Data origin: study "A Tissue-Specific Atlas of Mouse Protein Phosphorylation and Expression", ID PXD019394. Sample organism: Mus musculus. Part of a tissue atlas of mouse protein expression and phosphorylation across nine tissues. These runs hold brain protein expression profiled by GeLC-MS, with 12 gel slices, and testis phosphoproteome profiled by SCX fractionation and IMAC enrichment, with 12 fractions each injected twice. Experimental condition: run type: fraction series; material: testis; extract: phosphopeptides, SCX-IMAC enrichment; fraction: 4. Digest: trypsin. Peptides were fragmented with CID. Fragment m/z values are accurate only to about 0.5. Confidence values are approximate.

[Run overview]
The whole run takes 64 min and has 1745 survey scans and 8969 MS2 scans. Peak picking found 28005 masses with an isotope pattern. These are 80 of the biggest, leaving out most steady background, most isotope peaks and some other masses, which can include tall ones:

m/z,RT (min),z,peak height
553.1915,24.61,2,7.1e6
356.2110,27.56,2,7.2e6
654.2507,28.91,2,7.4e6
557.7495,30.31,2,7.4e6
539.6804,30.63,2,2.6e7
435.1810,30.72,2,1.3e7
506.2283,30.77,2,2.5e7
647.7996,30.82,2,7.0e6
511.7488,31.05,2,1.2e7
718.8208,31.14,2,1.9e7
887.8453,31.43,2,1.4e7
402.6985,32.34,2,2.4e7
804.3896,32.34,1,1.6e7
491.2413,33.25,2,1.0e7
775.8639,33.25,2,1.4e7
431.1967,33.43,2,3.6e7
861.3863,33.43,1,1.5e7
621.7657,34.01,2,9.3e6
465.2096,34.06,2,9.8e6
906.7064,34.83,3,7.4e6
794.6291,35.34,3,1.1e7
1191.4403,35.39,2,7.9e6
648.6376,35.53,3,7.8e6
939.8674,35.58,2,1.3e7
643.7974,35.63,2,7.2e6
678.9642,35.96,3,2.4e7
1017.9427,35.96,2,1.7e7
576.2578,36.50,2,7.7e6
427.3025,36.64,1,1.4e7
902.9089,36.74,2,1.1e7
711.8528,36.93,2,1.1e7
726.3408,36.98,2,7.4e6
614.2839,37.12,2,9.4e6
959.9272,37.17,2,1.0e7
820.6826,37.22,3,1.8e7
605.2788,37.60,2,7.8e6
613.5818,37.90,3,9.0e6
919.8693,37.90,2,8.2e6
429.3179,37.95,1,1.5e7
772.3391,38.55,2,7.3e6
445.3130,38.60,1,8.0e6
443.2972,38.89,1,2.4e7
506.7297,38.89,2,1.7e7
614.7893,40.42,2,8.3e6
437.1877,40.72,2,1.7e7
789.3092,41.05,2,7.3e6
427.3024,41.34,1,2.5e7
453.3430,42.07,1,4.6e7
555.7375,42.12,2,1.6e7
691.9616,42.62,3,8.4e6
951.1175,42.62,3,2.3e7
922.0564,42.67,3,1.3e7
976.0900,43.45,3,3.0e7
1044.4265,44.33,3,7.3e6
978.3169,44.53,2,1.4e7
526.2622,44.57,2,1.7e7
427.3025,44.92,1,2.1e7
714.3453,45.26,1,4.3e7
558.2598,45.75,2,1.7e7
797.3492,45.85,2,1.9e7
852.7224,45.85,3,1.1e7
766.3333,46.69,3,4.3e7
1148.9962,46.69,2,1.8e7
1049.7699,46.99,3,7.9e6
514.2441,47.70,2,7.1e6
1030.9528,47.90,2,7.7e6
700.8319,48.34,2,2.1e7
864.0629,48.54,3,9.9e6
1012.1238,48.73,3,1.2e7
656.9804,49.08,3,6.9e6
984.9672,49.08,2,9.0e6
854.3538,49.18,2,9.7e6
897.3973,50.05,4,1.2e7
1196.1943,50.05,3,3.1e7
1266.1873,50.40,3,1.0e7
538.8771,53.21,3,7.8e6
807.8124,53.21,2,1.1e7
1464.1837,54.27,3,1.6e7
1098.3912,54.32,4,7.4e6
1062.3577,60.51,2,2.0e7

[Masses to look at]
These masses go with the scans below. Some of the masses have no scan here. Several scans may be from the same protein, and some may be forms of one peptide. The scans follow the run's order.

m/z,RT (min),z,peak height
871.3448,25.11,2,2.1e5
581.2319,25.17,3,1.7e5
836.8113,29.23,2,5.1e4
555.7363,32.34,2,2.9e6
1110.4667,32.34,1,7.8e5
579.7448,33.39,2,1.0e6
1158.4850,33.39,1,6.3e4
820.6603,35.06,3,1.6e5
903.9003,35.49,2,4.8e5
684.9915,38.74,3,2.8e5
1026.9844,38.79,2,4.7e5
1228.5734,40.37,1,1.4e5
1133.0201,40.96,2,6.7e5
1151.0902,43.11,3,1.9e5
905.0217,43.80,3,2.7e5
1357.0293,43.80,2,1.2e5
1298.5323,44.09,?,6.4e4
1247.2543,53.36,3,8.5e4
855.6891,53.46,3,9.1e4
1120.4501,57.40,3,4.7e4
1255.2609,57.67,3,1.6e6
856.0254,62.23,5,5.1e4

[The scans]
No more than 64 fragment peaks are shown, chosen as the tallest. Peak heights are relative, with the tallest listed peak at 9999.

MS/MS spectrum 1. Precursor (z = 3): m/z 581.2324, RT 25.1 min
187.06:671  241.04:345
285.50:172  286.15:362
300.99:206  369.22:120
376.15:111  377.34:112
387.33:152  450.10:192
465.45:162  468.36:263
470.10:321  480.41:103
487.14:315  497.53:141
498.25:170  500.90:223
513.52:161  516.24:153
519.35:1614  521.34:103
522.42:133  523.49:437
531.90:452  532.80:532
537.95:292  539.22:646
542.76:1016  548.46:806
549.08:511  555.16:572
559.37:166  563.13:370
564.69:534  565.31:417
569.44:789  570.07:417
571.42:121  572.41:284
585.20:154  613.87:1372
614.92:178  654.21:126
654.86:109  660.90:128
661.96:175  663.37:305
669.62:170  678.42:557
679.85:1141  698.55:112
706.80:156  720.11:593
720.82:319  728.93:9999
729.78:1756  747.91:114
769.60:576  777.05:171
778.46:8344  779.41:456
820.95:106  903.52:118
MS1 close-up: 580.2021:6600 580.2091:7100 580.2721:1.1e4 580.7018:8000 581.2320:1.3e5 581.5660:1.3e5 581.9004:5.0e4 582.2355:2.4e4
Peak labels:
mz,ion
286.15,b3
468.36,y4
519.35,y9-H2O++ or y14+++
548.46,precursor-H3PO4+++
564.69,y11-H3PO4++
613.87,y11++
678.42,y12++
679.85,y13-H3PO4++
720.82,b14-H3PO4++
728.93,y13++
778.46,y14++
Best hit: DAVTEGNHS[Phospho]PVSS[Phospho]PGK
Est. probability: 95%
Next best: -

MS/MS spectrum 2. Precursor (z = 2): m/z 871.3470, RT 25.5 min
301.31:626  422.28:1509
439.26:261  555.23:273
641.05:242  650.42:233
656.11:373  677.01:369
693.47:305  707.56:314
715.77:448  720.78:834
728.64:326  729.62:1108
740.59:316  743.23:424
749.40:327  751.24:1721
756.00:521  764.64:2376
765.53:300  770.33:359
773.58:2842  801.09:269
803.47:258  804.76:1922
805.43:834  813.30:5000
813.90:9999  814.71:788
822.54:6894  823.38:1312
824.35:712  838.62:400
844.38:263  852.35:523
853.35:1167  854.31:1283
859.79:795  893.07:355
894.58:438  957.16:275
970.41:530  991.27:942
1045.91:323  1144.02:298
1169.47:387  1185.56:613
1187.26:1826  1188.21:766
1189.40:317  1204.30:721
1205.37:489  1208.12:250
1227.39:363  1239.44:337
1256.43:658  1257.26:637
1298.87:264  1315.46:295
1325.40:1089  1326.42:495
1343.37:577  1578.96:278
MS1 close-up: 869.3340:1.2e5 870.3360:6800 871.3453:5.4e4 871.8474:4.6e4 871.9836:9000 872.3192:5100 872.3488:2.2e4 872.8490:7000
Peak labels:
mz,ion
301.31,y3
720.78,b14-H3PO4++
729.62,y14-H3PO4++
749.40,b15-H3PO4++
751.24,y7
764.64,y15-H3PO4++
804.76,y15-H2O++
813.90,y15++
822.54,precursor-H3PO4++
957.16,y9-H3PO4
991.27,b9
1187.26,b11
1188.21,b11 isotope
1256.43,b12-H2O
1257.26,b12-H2O isotope
1343.37,b13-H3PO4
Best hit: DAVTEGNHS[Phospho]PVSS[Phospho]PGK
Est. probability: 65%
Next best: DAVTEGNHS[Phospho]PVS[Phospho]SPGK 25%; DAVT[Phospho]EGNHSPVSS[Phospho]PGK 5%

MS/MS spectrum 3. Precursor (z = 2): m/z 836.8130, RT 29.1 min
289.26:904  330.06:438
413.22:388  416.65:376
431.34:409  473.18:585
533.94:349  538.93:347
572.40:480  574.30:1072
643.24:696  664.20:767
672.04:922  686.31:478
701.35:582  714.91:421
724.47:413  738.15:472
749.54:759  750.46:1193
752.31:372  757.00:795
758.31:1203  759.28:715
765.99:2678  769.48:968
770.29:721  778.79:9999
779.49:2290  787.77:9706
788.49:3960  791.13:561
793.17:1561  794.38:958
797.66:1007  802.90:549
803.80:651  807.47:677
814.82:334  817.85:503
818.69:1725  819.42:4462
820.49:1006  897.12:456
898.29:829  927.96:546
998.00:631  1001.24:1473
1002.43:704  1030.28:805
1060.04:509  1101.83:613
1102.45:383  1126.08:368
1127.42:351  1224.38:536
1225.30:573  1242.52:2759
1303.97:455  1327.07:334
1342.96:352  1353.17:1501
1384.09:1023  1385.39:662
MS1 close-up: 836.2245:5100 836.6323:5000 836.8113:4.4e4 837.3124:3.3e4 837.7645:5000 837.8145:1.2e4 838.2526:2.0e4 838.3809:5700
Peak labels:
mz,ion
289.26,y3
413.22,b3-H2O
473.18,y5-H3PO4
574.30,y6-H3PO4
643.24,b5
672.04,y6
686.31,y12++
750.46,y13++
758.31,b6
759.28,b6 isotope
787.77,precursor-H3PO4++
897.12,y8-H2O
898.29,y8-NH3
1001.24,b8
1002.43,b8 isotope
1030.28,y9
1102.45,b9
1127.42,y10-H2O
1224.38,y11-H2O
1225.30,y11-NH3
1242.52,y11
Best hit: [Acetyl]-MKEPDDQDTS[Phospho]DGGR
Est. probability: 95%
Next best: [Acetyl]-MKEPDDQDT[Phospho]SDGGR 5%

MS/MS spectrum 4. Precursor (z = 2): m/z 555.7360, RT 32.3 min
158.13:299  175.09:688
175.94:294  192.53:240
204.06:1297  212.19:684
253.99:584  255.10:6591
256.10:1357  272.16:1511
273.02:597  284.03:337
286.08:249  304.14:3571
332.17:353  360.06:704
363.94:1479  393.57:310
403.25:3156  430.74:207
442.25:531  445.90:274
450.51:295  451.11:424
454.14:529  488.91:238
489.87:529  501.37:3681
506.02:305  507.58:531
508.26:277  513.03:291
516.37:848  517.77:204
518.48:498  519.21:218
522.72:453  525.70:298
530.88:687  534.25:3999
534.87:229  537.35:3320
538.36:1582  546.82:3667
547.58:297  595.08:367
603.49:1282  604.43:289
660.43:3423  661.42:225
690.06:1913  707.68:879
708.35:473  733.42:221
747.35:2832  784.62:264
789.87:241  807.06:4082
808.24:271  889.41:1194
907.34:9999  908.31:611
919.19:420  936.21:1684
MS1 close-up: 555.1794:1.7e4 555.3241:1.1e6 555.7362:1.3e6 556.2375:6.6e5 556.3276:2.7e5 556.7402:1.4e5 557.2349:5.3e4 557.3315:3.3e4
Peak labels:
mz,ion
158.13,y1-NH3
175.09,y1
204.06,b1
286.08,y2-H2O
304.14,y2
363.94,b2
403.25,y3
451.11,b3
508.26,b4
516.37,y4
546.82,precursor-H2O++
595.08,b5
603.49,y5
604.43,y5 isotope
660.43,y6
661.42,y6 isotope
690.06,b6-H2O
708.35,b6
747.35,y7
807.06,b7
808.24,b7 isotope
889.41,y8-H2O
907.34,y8
936.21,b8
Best hit: [Carbamyl]-C[Carbamidomethyl]C[Carbamidomethyl]SGSLVER
Est. probability: 90%
Next best: -

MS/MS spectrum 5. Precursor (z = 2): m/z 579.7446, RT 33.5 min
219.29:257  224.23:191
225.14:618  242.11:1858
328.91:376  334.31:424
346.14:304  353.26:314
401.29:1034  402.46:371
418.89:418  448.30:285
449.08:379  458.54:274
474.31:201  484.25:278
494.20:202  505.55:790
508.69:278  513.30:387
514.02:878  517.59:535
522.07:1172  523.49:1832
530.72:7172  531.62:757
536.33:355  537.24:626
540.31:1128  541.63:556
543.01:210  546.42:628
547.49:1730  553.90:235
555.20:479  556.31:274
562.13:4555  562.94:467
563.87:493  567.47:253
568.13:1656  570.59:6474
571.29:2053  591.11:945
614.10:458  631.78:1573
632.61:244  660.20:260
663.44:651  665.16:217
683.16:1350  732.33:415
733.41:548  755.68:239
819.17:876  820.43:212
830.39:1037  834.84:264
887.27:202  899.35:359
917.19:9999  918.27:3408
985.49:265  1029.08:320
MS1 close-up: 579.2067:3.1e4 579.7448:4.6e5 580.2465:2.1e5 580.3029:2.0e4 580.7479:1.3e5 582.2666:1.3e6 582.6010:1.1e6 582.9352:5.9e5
Peak labels:
mz,ion
224.23,b2-H2O
225.14,b2-NH3
242.11,b2
401.29,y3
402.46,y3 isotope
523.49,y8++
530.72,precursor-H3PO4++
568.13,y4
570.59,precursor-H2O++
591.11,b5
660.20,b6-H3PO4
665.16,y5-H2O
683.16,y5
732.33,y6-H3PO4
819.17,y7-H3PO4
830.39,y6
899.35,y7-H2O
917.19,y7
918.27,y7 isotope
Best hit: LQSFDS[Phospho]PER
Est. probability: 95%
Next best: -

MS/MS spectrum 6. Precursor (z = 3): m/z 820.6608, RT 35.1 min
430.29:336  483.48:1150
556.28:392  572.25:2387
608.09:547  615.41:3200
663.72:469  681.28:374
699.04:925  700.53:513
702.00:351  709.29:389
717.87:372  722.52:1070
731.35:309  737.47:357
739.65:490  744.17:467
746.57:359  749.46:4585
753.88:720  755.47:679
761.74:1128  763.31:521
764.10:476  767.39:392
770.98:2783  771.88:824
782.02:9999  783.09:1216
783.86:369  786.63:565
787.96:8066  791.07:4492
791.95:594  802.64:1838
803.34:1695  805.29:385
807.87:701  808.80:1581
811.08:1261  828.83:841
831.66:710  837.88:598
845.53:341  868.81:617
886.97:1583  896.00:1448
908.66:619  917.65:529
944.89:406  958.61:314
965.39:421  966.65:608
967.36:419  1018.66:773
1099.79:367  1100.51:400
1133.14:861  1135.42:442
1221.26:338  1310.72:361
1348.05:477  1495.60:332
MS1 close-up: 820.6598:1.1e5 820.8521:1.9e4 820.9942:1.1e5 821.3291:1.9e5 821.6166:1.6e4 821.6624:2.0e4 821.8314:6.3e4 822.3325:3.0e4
Peak labels:
mz,ion
430.29,b3
483.48,y10++ or b9-H3PO4++
572.25,y6
615.41,y12++
699.04,y13++
787.96,precursor-H3PO4+++
791.07,y15++
831.66,b15-H3PO4++
845.53,b14++
868.81,y17-H3PO4++
896.00,b16-H3PO4++
965.39,y10
1099.79,b20++
1495.60,b12
Best hit: EHYPVSS[Phospho]PSS[Phospho]PS[Phospho]PPAQPGGVSR
Est. probability: 55%
Next best: EHYPVS[Phospho]SPSS[Phospho]PS[Phospho]PPAQPGGVSR 20%; EHYPVSS[Phospho]PS[Phospho]SPS[Phospho]PPAQPGGVSR 10%; EHYPVS[Phospho]S[Phospho]PSSPS[Phospho]PPAQPGGVSR 5%

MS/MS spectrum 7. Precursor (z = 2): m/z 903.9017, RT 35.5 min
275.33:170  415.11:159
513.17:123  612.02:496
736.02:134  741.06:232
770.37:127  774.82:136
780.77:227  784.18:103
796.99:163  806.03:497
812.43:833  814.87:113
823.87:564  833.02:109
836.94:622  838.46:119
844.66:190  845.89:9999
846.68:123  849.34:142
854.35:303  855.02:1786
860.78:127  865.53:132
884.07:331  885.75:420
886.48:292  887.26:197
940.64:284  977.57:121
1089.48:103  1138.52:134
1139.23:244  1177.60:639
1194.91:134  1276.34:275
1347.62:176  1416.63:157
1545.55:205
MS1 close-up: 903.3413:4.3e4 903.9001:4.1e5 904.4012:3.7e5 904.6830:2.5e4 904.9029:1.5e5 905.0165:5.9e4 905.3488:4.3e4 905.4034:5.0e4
Peak labels:
mz,ion
741.06,y13-H3PO4++
812.43,y7
855.02,precursor-H3PO4++
940.64,y8
1177.60,b10-H2O
Best hit: EVQTS[Phospho]ELKAEVAS[Phospho]QK
Est. probability: 50%
Next best: EVQT[Phospho]SELKAEVAS[Phospho]QK 30%; EVQT[Phospho]S[Phospho]ELKAEVASQK 5%

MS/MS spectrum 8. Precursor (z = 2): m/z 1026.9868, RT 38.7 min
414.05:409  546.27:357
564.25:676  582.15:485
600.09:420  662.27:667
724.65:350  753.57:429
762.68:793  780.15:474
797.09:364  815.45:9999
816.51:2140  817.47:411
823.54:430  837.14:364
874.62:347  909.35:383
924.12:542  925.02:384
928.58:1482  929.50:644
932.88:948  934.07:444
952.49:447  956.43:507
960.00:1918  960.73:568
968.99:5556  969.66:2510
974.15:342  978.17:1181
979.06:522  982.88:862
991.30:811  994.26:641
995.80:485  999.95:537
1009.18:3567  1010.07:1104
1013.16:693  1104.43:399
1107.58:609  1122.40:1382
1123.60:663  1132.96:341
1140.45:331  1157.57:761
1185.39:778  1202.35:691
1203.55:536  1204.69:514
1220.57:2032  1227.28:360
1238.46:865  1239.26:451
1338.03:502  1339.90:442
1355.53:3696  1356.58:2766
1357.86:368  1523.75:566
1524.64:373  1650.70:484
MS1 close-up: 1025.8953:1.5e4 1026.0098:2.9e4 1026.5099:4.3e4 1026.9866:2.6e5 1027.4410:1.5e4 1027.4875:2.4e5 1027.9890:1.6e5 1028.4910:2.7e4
Peak labels:
mz,ion
600.09,b7-H3PO4
815.45,y7
816.51,y7 isotope
928.58,y8
929.50,y8 isotope
932.88,y17++
978.17,precursor-H3PO4++
1140.45,b12-H3PO4
1157.57,y10
1220.57,b12-H2O
1238.46,b12
1239.26,b12 isotope
1355.53,y12
1356.58,y12 isotope
1523.75,y14
1524.64,y14 isotope
Best hit: STSSS[Phospho]PAPTQTLPNSITQR
Est. probability: 50%
Next best: STS[Phospho]SSPAPTQTLPNSITQR 15%; STSS[Phospho]SPAPTQTLPNSITQR 15%; S[Phospho]TSSSPAPTQTLPNSITQR 10%

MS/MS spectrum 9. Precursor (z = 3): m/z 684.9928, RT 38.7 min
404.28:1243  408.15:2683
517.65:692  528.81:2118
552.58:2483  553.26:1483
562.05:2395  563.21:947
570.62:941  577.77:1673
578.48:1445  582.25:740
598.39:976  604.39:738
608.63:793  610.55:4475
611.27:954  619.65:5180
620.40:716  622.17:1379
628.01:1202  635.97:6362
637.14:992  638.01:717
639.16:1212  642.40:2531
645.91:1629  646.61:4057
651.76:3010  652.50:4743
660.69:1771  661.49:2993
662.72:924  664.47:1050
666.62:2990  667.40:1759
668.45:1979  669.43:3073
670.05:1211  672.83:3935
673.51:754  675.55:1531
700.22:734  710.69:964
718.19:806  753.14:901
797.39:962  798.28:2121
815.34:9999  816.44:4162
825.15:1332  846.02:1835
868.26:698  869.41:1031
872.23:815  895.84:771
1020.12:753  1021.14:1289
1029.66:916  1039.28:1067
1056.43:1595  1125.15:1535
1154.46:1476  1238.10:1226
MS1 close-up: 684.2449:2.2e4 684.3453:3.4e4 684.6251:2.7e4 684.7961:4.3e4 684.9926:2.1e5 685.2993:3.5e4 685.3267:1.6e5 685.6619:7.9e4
Peak labels:
mz,ion
404.28,y3
604.39,y5
619.65,b12++ or b13-H3PO4++
652.50,precursor-H3PO4+++
668.45,b13++
700.22,y6-H2O
718.19,y6
798.28,b9-H3PO4 or y7-NH3
815.34,y7
816.44,y7 isotope
1029.66,y9
Best hit: S[Phospho]TSSSPAPTQTLPNSITQR
Est. probability: 25%
Next best: STSSSPAPT[Phospho]QTLPNSITQR 25%; STSSS[Phospho]PAPTQTLPNSITQR 20%; STSS[Phospho]SPAPTQTLPNSITQR 15%

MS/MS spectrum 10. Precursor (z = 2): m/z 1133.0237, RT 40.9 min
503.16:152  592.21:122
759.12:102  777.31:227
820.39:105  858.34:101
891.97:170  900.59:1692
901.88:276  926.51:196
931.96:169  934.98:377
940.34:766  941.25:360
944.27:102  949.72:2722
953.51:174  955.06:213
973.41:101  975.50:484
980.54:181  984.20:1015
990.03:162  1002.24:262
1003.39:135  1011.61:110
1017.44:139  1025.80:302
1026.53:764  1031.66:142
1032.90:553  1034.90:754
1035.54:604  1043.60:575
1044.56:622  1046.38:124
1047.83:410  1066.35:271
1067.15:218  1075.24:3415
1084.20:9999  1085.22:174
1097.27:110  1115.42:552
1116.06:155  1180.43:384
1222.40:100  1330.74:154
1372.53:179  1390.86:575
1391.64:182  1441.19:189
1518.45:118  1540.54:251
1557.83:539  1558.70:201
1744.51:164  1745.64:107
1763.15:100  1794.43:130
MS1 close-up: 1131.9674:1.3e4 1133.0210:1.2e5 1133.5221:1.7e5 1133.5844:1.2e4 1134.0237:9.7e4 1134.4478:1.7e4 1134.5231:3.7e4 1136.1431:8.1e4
Peak labels:
mz,ion
777.31,b8-H3PO4
900.59,y18-H3PO4++
949.72,y18++
984.20,y19-H3PO4++
1026.53,y10-NH3
1032.90,y19++
1043.60,y10
1084.20,precursor-H3PO4++
1390.86,y13
1557.83,y14
Best hit: TVS[Phospho]PGSVS[Phospho]PIHGQGQAVENLK
Est. probability: 55%
Next best: TVSPGS[Phospho]VS[Phospho]PIHGQGQAVENLK 40%

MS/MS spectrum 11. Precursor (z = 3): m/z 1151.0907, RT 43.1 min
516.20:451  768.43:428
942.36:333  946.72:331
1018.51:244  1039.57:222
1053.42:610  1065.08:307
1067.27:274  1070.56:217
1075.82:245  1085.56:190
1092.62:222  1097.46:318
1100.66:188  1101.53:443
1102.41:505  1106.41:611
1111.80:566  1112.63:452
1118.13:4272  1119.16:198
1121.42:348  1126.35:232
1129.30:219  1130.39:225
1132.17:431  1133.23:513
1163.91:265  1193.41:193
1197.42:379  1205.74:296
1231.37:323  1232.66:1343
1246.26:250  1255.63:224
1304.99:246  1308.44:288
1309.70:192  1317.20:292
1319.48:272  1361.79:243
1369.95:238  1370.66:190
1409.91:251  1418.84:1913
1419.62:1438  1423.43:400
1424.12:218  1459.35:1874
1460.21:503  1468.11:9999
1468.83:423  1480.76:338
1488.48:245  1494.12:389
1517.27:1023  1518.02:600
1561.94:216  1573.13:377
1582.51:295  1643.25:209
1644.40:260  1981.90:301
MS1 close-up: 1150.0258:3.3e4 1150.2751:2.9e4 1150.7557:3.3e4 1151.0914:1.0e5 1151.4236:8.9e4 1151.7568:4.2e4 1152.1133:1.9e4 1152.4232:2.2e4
Peak labels:
mz,ion
516.20,b5
768.43,y6
942.36,b9
1018.51,y17-H3PO4++
1067.27,y17++
1106.41,b20-H3PO4++
1118.13,precursor-H3PO4+++
1132.17,y18++
1163.91,b21-H3PO4++
1197.42,y19++
1308.44,y10
1370.66,y23-H3PO4++
1459.35,y24-H2O++ or y24-NH3++
1468.11,y24++
1468.83,y25-H3PO4++
1517.27,y25++
Best hit: SAEEVPDDVDMEGNKES[Phospho]DDS[Phospho]DEEYDLTEK at M+1
Est. probability: 90%
Next best: -

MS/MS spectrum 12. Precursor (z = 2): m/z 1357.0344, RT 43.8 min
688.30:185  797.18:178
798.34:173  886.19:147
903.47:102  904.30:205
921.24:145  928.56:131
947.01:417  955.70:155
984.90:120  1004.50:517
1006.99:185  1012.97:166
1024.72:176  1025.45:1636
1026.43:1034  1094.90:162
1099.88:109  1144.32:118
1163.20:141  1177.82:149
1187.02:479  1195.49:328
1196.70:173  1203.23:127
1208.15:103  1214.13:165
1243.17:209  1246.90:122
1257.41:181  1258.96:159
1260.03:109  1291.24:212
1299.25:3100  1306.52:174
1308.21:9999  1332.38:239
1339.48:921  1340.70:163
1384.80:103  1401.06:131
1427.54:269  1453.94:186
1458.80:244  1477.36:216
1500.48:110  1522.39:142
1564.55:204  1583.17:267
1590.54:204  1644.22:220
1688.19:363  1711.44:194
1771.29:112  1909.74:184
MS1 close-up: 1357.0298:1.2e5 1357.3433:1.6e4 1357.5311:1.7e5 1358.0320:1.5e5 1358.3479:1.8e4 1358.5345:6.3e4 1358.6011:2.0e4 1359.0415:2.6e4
Peak labels:
mz,ion
904.30,b9-H3PO4
1004.50,y16++
1025.45,y8
1026.43,y8 isotope
1187.02,y19++
1195.49,y10
1243.17,b11-NH3
1291.24,b12-H3PO4
1308.21,precursor-H3PO4++
1477.36,b14-H3PO4
1564.55,y13-H2O
1590.54,b15-H3PO4
1909.74,y16-H3PO4
Best hit: [Gln->pyro-Glu]-QASASYDS[Phospho]EEEEEGLPMSYDEKR
Est. probability: 98%
Next best: -

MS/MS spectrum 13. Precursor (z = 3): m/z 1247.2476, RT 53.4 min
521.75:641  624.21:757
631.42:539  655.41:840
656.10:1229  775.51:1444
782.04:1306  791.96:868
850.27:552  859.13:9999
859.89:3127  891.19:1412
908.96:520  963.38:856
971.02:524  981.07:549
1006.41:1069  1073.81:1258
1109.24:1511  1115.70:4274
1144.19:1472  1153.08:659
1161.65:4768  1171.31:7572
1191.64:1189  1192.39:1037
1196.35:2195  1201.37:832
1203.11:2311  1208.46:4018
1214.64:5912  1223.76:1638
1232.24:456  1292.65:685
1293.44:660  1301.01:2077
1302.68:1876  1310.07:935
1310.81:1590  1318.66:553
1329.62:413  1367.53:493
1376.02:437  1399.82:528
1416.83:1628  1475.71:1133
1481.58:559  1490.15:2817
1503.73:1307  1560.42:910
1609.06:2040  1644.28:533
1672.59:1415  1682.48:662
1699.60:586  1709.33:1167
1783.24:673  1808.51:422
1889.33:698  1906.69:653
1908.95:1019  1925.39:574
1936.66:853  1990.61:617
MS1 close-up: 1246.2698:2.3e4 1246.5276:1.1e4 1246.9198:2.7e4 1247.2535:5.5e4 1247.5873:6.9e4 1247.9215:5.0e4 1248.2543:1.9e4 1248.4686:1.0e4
Peak labels:
mz,ion
631.42,y5
655.41,y11++
782.04,y14++
859.13,y16++
963.38,b20-H3PO4++ or b19++
1006.41,b11-H3PO4
1115.70,y33+++
1153.08,y22-H2O++
1161.65,y23-H3PO4++ or y22++
1191.64,y35+++
1196.35,y10
1214.64,precursor-H3PO4+++
1223.76,b26-H3PO4++
1302.68,b13-H2O
1318.66,y25++
1376.02,y26++
1416.83,b15-H3PO4 or y27-H2O++
1490.15,b30-H2O++ or b30-NH3++
1503.73,y29++
1560.42,y30++
1609.06,y31++
1644.28,y32++
1672.59,y33++ or a17
1783.24,b35++
1906.69,b19-H2O
Best hit: S[Phospho]LDGAPIGVVDQ[Deamidated]SPPGEGS[Phospho]VPGPGVISYTTIQDGRR
Est. probability: 80%
Next best: S[Phospho]LDGAPIGVVDQSPPGEGS[Phospho]VPGPGVISYTTIQ[Deamidated]DGRR 10%

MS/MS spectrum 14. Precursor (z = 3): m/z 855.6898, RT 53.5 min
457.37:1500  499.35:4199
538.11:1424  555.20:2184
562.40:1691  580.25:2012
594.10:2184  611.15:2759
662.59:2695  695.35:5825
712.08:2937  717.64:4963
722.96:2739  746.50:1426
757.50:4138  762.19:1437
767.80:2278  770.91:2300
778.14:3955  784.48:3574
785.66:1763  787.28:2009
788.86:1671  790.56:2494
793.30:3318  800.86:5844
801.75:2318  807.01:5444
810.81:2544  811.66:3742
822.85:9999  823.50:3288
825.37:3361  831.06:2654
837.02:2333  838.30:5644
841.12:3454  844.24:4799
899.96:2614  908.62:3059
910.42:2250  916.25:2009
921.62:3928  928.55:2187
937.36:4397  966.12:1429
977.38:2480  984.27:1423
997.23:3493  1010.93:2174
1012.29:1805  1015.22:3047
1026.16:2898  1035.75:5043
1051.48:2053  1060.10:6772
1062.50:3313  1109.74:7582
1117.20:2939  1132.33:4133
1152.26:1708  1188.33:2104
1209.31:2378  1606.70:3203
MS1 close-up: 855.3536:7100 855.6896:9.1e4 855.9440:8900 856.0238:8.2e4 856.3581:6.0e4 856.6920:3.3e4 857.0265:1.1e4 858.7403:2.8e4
Peak labels:
mz,ion
538.11,y4
800.86,y13++
822.85,precursor-H3PO4+++
921.62,y15++ or b15++
977.38,y8
1010.93,y17-H3PO4++
1060.10,y17++
1109.74,y18++
1117.20,y19-H3PO4++
Best hit: SFLVFENKNS[Phospho]PNMS[Phospho]SNAFESR
Est. probability: 60%
Next best: SFLVFENKNS[Phospho]PNMSS[Phospho]NAFESR 35%

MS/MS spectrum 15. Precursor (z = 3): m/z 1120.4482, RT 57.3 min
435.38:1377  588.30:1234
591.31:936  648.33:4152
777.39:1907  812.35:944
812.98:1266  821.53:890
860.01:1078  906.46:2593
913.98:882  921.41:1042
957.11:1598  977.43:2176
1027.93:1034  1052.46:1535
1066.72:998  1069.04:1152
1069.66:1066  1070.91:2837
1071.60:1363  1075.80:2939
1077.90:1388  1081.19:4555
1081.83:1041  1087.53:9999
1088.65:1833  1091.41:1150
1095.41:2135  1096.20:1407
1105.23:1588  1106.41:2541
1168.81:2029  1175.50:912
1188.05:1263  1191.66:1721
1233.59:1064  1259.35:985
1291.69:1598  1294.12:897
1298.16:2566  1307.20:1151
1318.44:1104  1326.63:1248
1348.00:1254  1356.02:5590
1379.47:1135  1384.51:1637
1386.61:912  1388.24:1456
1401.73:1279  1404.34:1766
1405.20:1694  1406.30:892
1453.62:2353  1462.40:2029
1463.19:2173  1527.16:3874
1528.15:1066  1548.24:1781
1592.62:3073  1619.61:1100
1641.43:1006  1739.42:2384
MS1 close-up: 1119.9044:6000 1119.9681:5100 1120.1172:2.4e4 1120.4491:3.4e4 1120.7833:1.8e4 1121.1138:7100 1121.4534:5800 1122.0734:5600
Peak labels:
mz,ion
435.38,y3
591.31,y5
648.33,y6
777.39,y7
821.53,b13-H3PO4++
860.01,y16++
906.46,y8
921.41,b15-H3PO4++
957.11,b16-H3PO4++
977.43,y9
1077.90,b18-H3PO4++
1087.53,precursor-H3PO4+++
1106.41,y10
1191.66,b19++
1291.69,b21++
1307.20,b22-H3PO4++
1356.02,b22++
1384.51,b23++
1453.62,b25-H2O++
1527.16,b26++
1592.62,b27++
1619.61,y15
1739.42,b13
Best hit: LRYDSYS[Phospho]S[Phospho]YC[Carbamidomethyl]NAVAEAEIEAEEGGVEMR at M+1
Est. probability: 20%
Next best: LRYDS[Phospho]YSS[Phospho]YC[Carbamidomethyl]NAVAEAEIEAEEGGVEMR at M+1 15%; LRYDS[Phospho]YS[Phospho]SYC[Carbamidomethyl]NAVAEAEIEAEEGGVEMR at M+1 15%; LRYDSYSS[Phospho]Y[Phospho]C[Carbamidomethyl]NAVAEAEIEAEEGGVEMR at M+1 5%

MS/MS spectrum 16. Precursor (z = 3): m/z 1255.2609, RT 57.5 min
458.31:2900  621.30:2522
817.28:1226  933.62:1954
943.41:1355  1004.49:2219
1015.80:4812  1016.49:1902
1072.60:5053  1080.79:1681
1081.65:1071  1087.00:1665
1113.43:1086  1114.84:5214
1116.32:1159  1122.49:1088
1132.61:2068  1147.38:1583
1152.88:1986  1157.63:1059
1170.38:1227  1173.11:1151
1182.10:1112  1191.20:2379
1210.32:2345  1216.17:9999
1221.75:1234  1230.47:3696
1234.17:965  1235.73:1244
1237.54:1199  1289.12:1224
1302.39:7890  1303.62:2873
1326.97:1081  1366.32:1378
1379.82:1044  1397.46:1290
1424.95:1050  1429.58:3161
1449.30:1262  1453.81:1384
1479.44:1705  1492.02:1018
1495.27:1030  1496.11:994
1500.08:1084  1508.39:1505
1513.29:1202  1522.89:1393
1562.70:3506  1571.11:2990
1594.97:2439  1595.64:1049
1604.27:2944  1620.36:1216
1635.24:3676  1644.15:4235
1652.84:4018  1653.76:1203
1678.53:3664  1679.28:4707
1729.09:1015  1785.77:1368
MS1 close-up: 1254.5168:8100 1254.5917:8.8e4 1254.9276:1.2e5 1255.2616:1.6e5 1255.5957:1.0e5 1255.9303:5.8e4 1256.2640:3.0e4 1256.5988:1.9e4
Peak labels:
mz,ion
458.31,y3
621.30,y4
933.62,y7
1004.49,y8
1015.80,y18++
1132.61,y9
1170.38,y21++
1210.32,b25-H3PO4++
1230.47,b24++
1302.39,y23++
1366.32,b28-H3PO4++
1379.82,b27++
1429.58,y25++
1479.44,b29++
1508.39,y27++
1562.70,b31-H2O++ or b31-NH3++
1571.11,b31++
1604.27,b32-H3PO4++
1652.84,b32++
1678.53,y31++
1729.09,y32++
Best hit: SAFTPATATGSS[Phospho]PS[Phospho]PVLGQGEKVEGLQAQALYPWR at M+2
Est. probability: 30%
Next best: SAFTPATATGS[Phospho]SPS[Phospho]PVLGQGEKVEGLQAQALYPWR at M+2 10%; SAFTPATATGS[Phospho]S[Phospho]PSPVLGQGEKVEGLQAQALYPWR at M+2 10%

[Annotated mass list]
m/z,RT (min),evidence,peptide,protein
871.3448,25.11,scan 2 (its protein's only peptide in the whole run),DAVTEGNHS[Phospho]PVSS[Phospho]PGK (site uncertain),Sphkap (rests on one peptide)
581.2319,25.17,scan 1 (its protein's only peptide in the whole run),DAVTEGNHS[Phospho]PVSS[Phospho]PGK,Sphkap (rests on one peptide)
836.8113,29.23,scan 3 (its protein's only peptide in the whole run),[Acetyl]-MKEPDDQDTS[Phospho]DGGR (site uncertain),Cfap44 (rests on one peptide)
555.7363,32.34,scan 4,[Carbamyl]-C[Carbamidomethyl]C[Carbamidomethyl]SGSLVER,Alb
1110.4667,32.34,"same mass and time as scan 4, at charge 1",[Carbamyl]-C[Carbamidomethyl]C[Carbamidomethyl]SGSLVER,Alb
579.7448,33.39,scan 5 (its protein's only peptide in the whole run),LQSFDS[Phospho]PER,Rbm6 (rests on one peptide)
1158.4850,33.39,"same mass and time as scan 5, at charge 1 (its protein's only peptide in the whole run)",LQSFDS[Phospho]PER,Rbm6 (rests on one peptide)
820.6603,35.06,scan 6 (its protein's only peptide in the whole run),EHYPVSS[Phospho]PSS[Phospho]PS[Phospho]PPAQPGGVSR (site uncertain),Ankrd17 (rests on one peptide)
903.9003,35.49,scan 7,EVQTS[Phospho]ELKAEVAS[Phospho]QK (site uncertain),Epb41l2
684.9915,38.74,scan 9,S[Phospho]TSSSPAPTQTLPNSITQR (only a guess),"Tcof1, if the peptide is right"
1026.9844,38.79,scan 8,STSSS[Phospho]PAPTQTLPNSITQR (site uncertain),Tcof1
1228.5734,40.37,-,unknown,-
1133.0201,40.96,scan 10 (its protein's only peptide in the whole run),TVS[Phospho]PGSVS[Phospho]PIHGQGQAVENLK (site uncertain),Itsn2 (rests on one peptide)
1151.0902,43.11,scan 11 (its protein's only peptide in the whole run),SAEEVPDDVDMEGNKES[Phospho]DDS[Phospho]DEEYDLTEK at M+1,Wdr75 (rests on one peptide)
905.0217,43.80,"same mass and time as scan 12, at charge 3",[Gln->pyro-Glu]-QASASYDS[Phospho]EEEEEGLPMSYDEKR,Brd3
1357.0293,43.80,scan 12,[Gln->pyro-Glu]-QASASYDS[Phospho]EEEEEGLPMSYDEKR,Brd3
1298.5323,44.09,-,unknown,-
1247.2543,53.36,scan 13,S[Phospho]LDGAPIGVVDQ[Deamidated]SPPGEGS[Phospho]VPGPGVISYTTIQDGRR (uncertain),Epb41l2
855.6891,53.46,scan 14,SFLVFENKNS[Phospho]PNMS[Phospho]SNAFESR (site uncertain),Ccnb3
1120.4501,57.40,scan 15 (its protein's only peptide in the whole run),LRYDSYS[Phospho]S[Phospho]YC[Carbamidomethyl]NAVAEAEIEAEEGGVEMR at M+1 (only a guess),"Slc20a2, if the peptide is right (rests on one peptide)"
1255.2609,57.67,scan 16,SAFTPATATGSS[Phospho]PS[Phospho]PVLGQGEKVEGLQAQALYPWR at M+2 (only a guess),"Itsn1, if the peptide is right"
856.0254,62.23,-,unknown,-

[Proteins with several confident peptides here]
- Scans 7 and 13: 2 peptides of Band 4.1-like protein 2 (Epb41l2, O70318). These scans cover residues 189-203 and 543-578 of its 988 residues.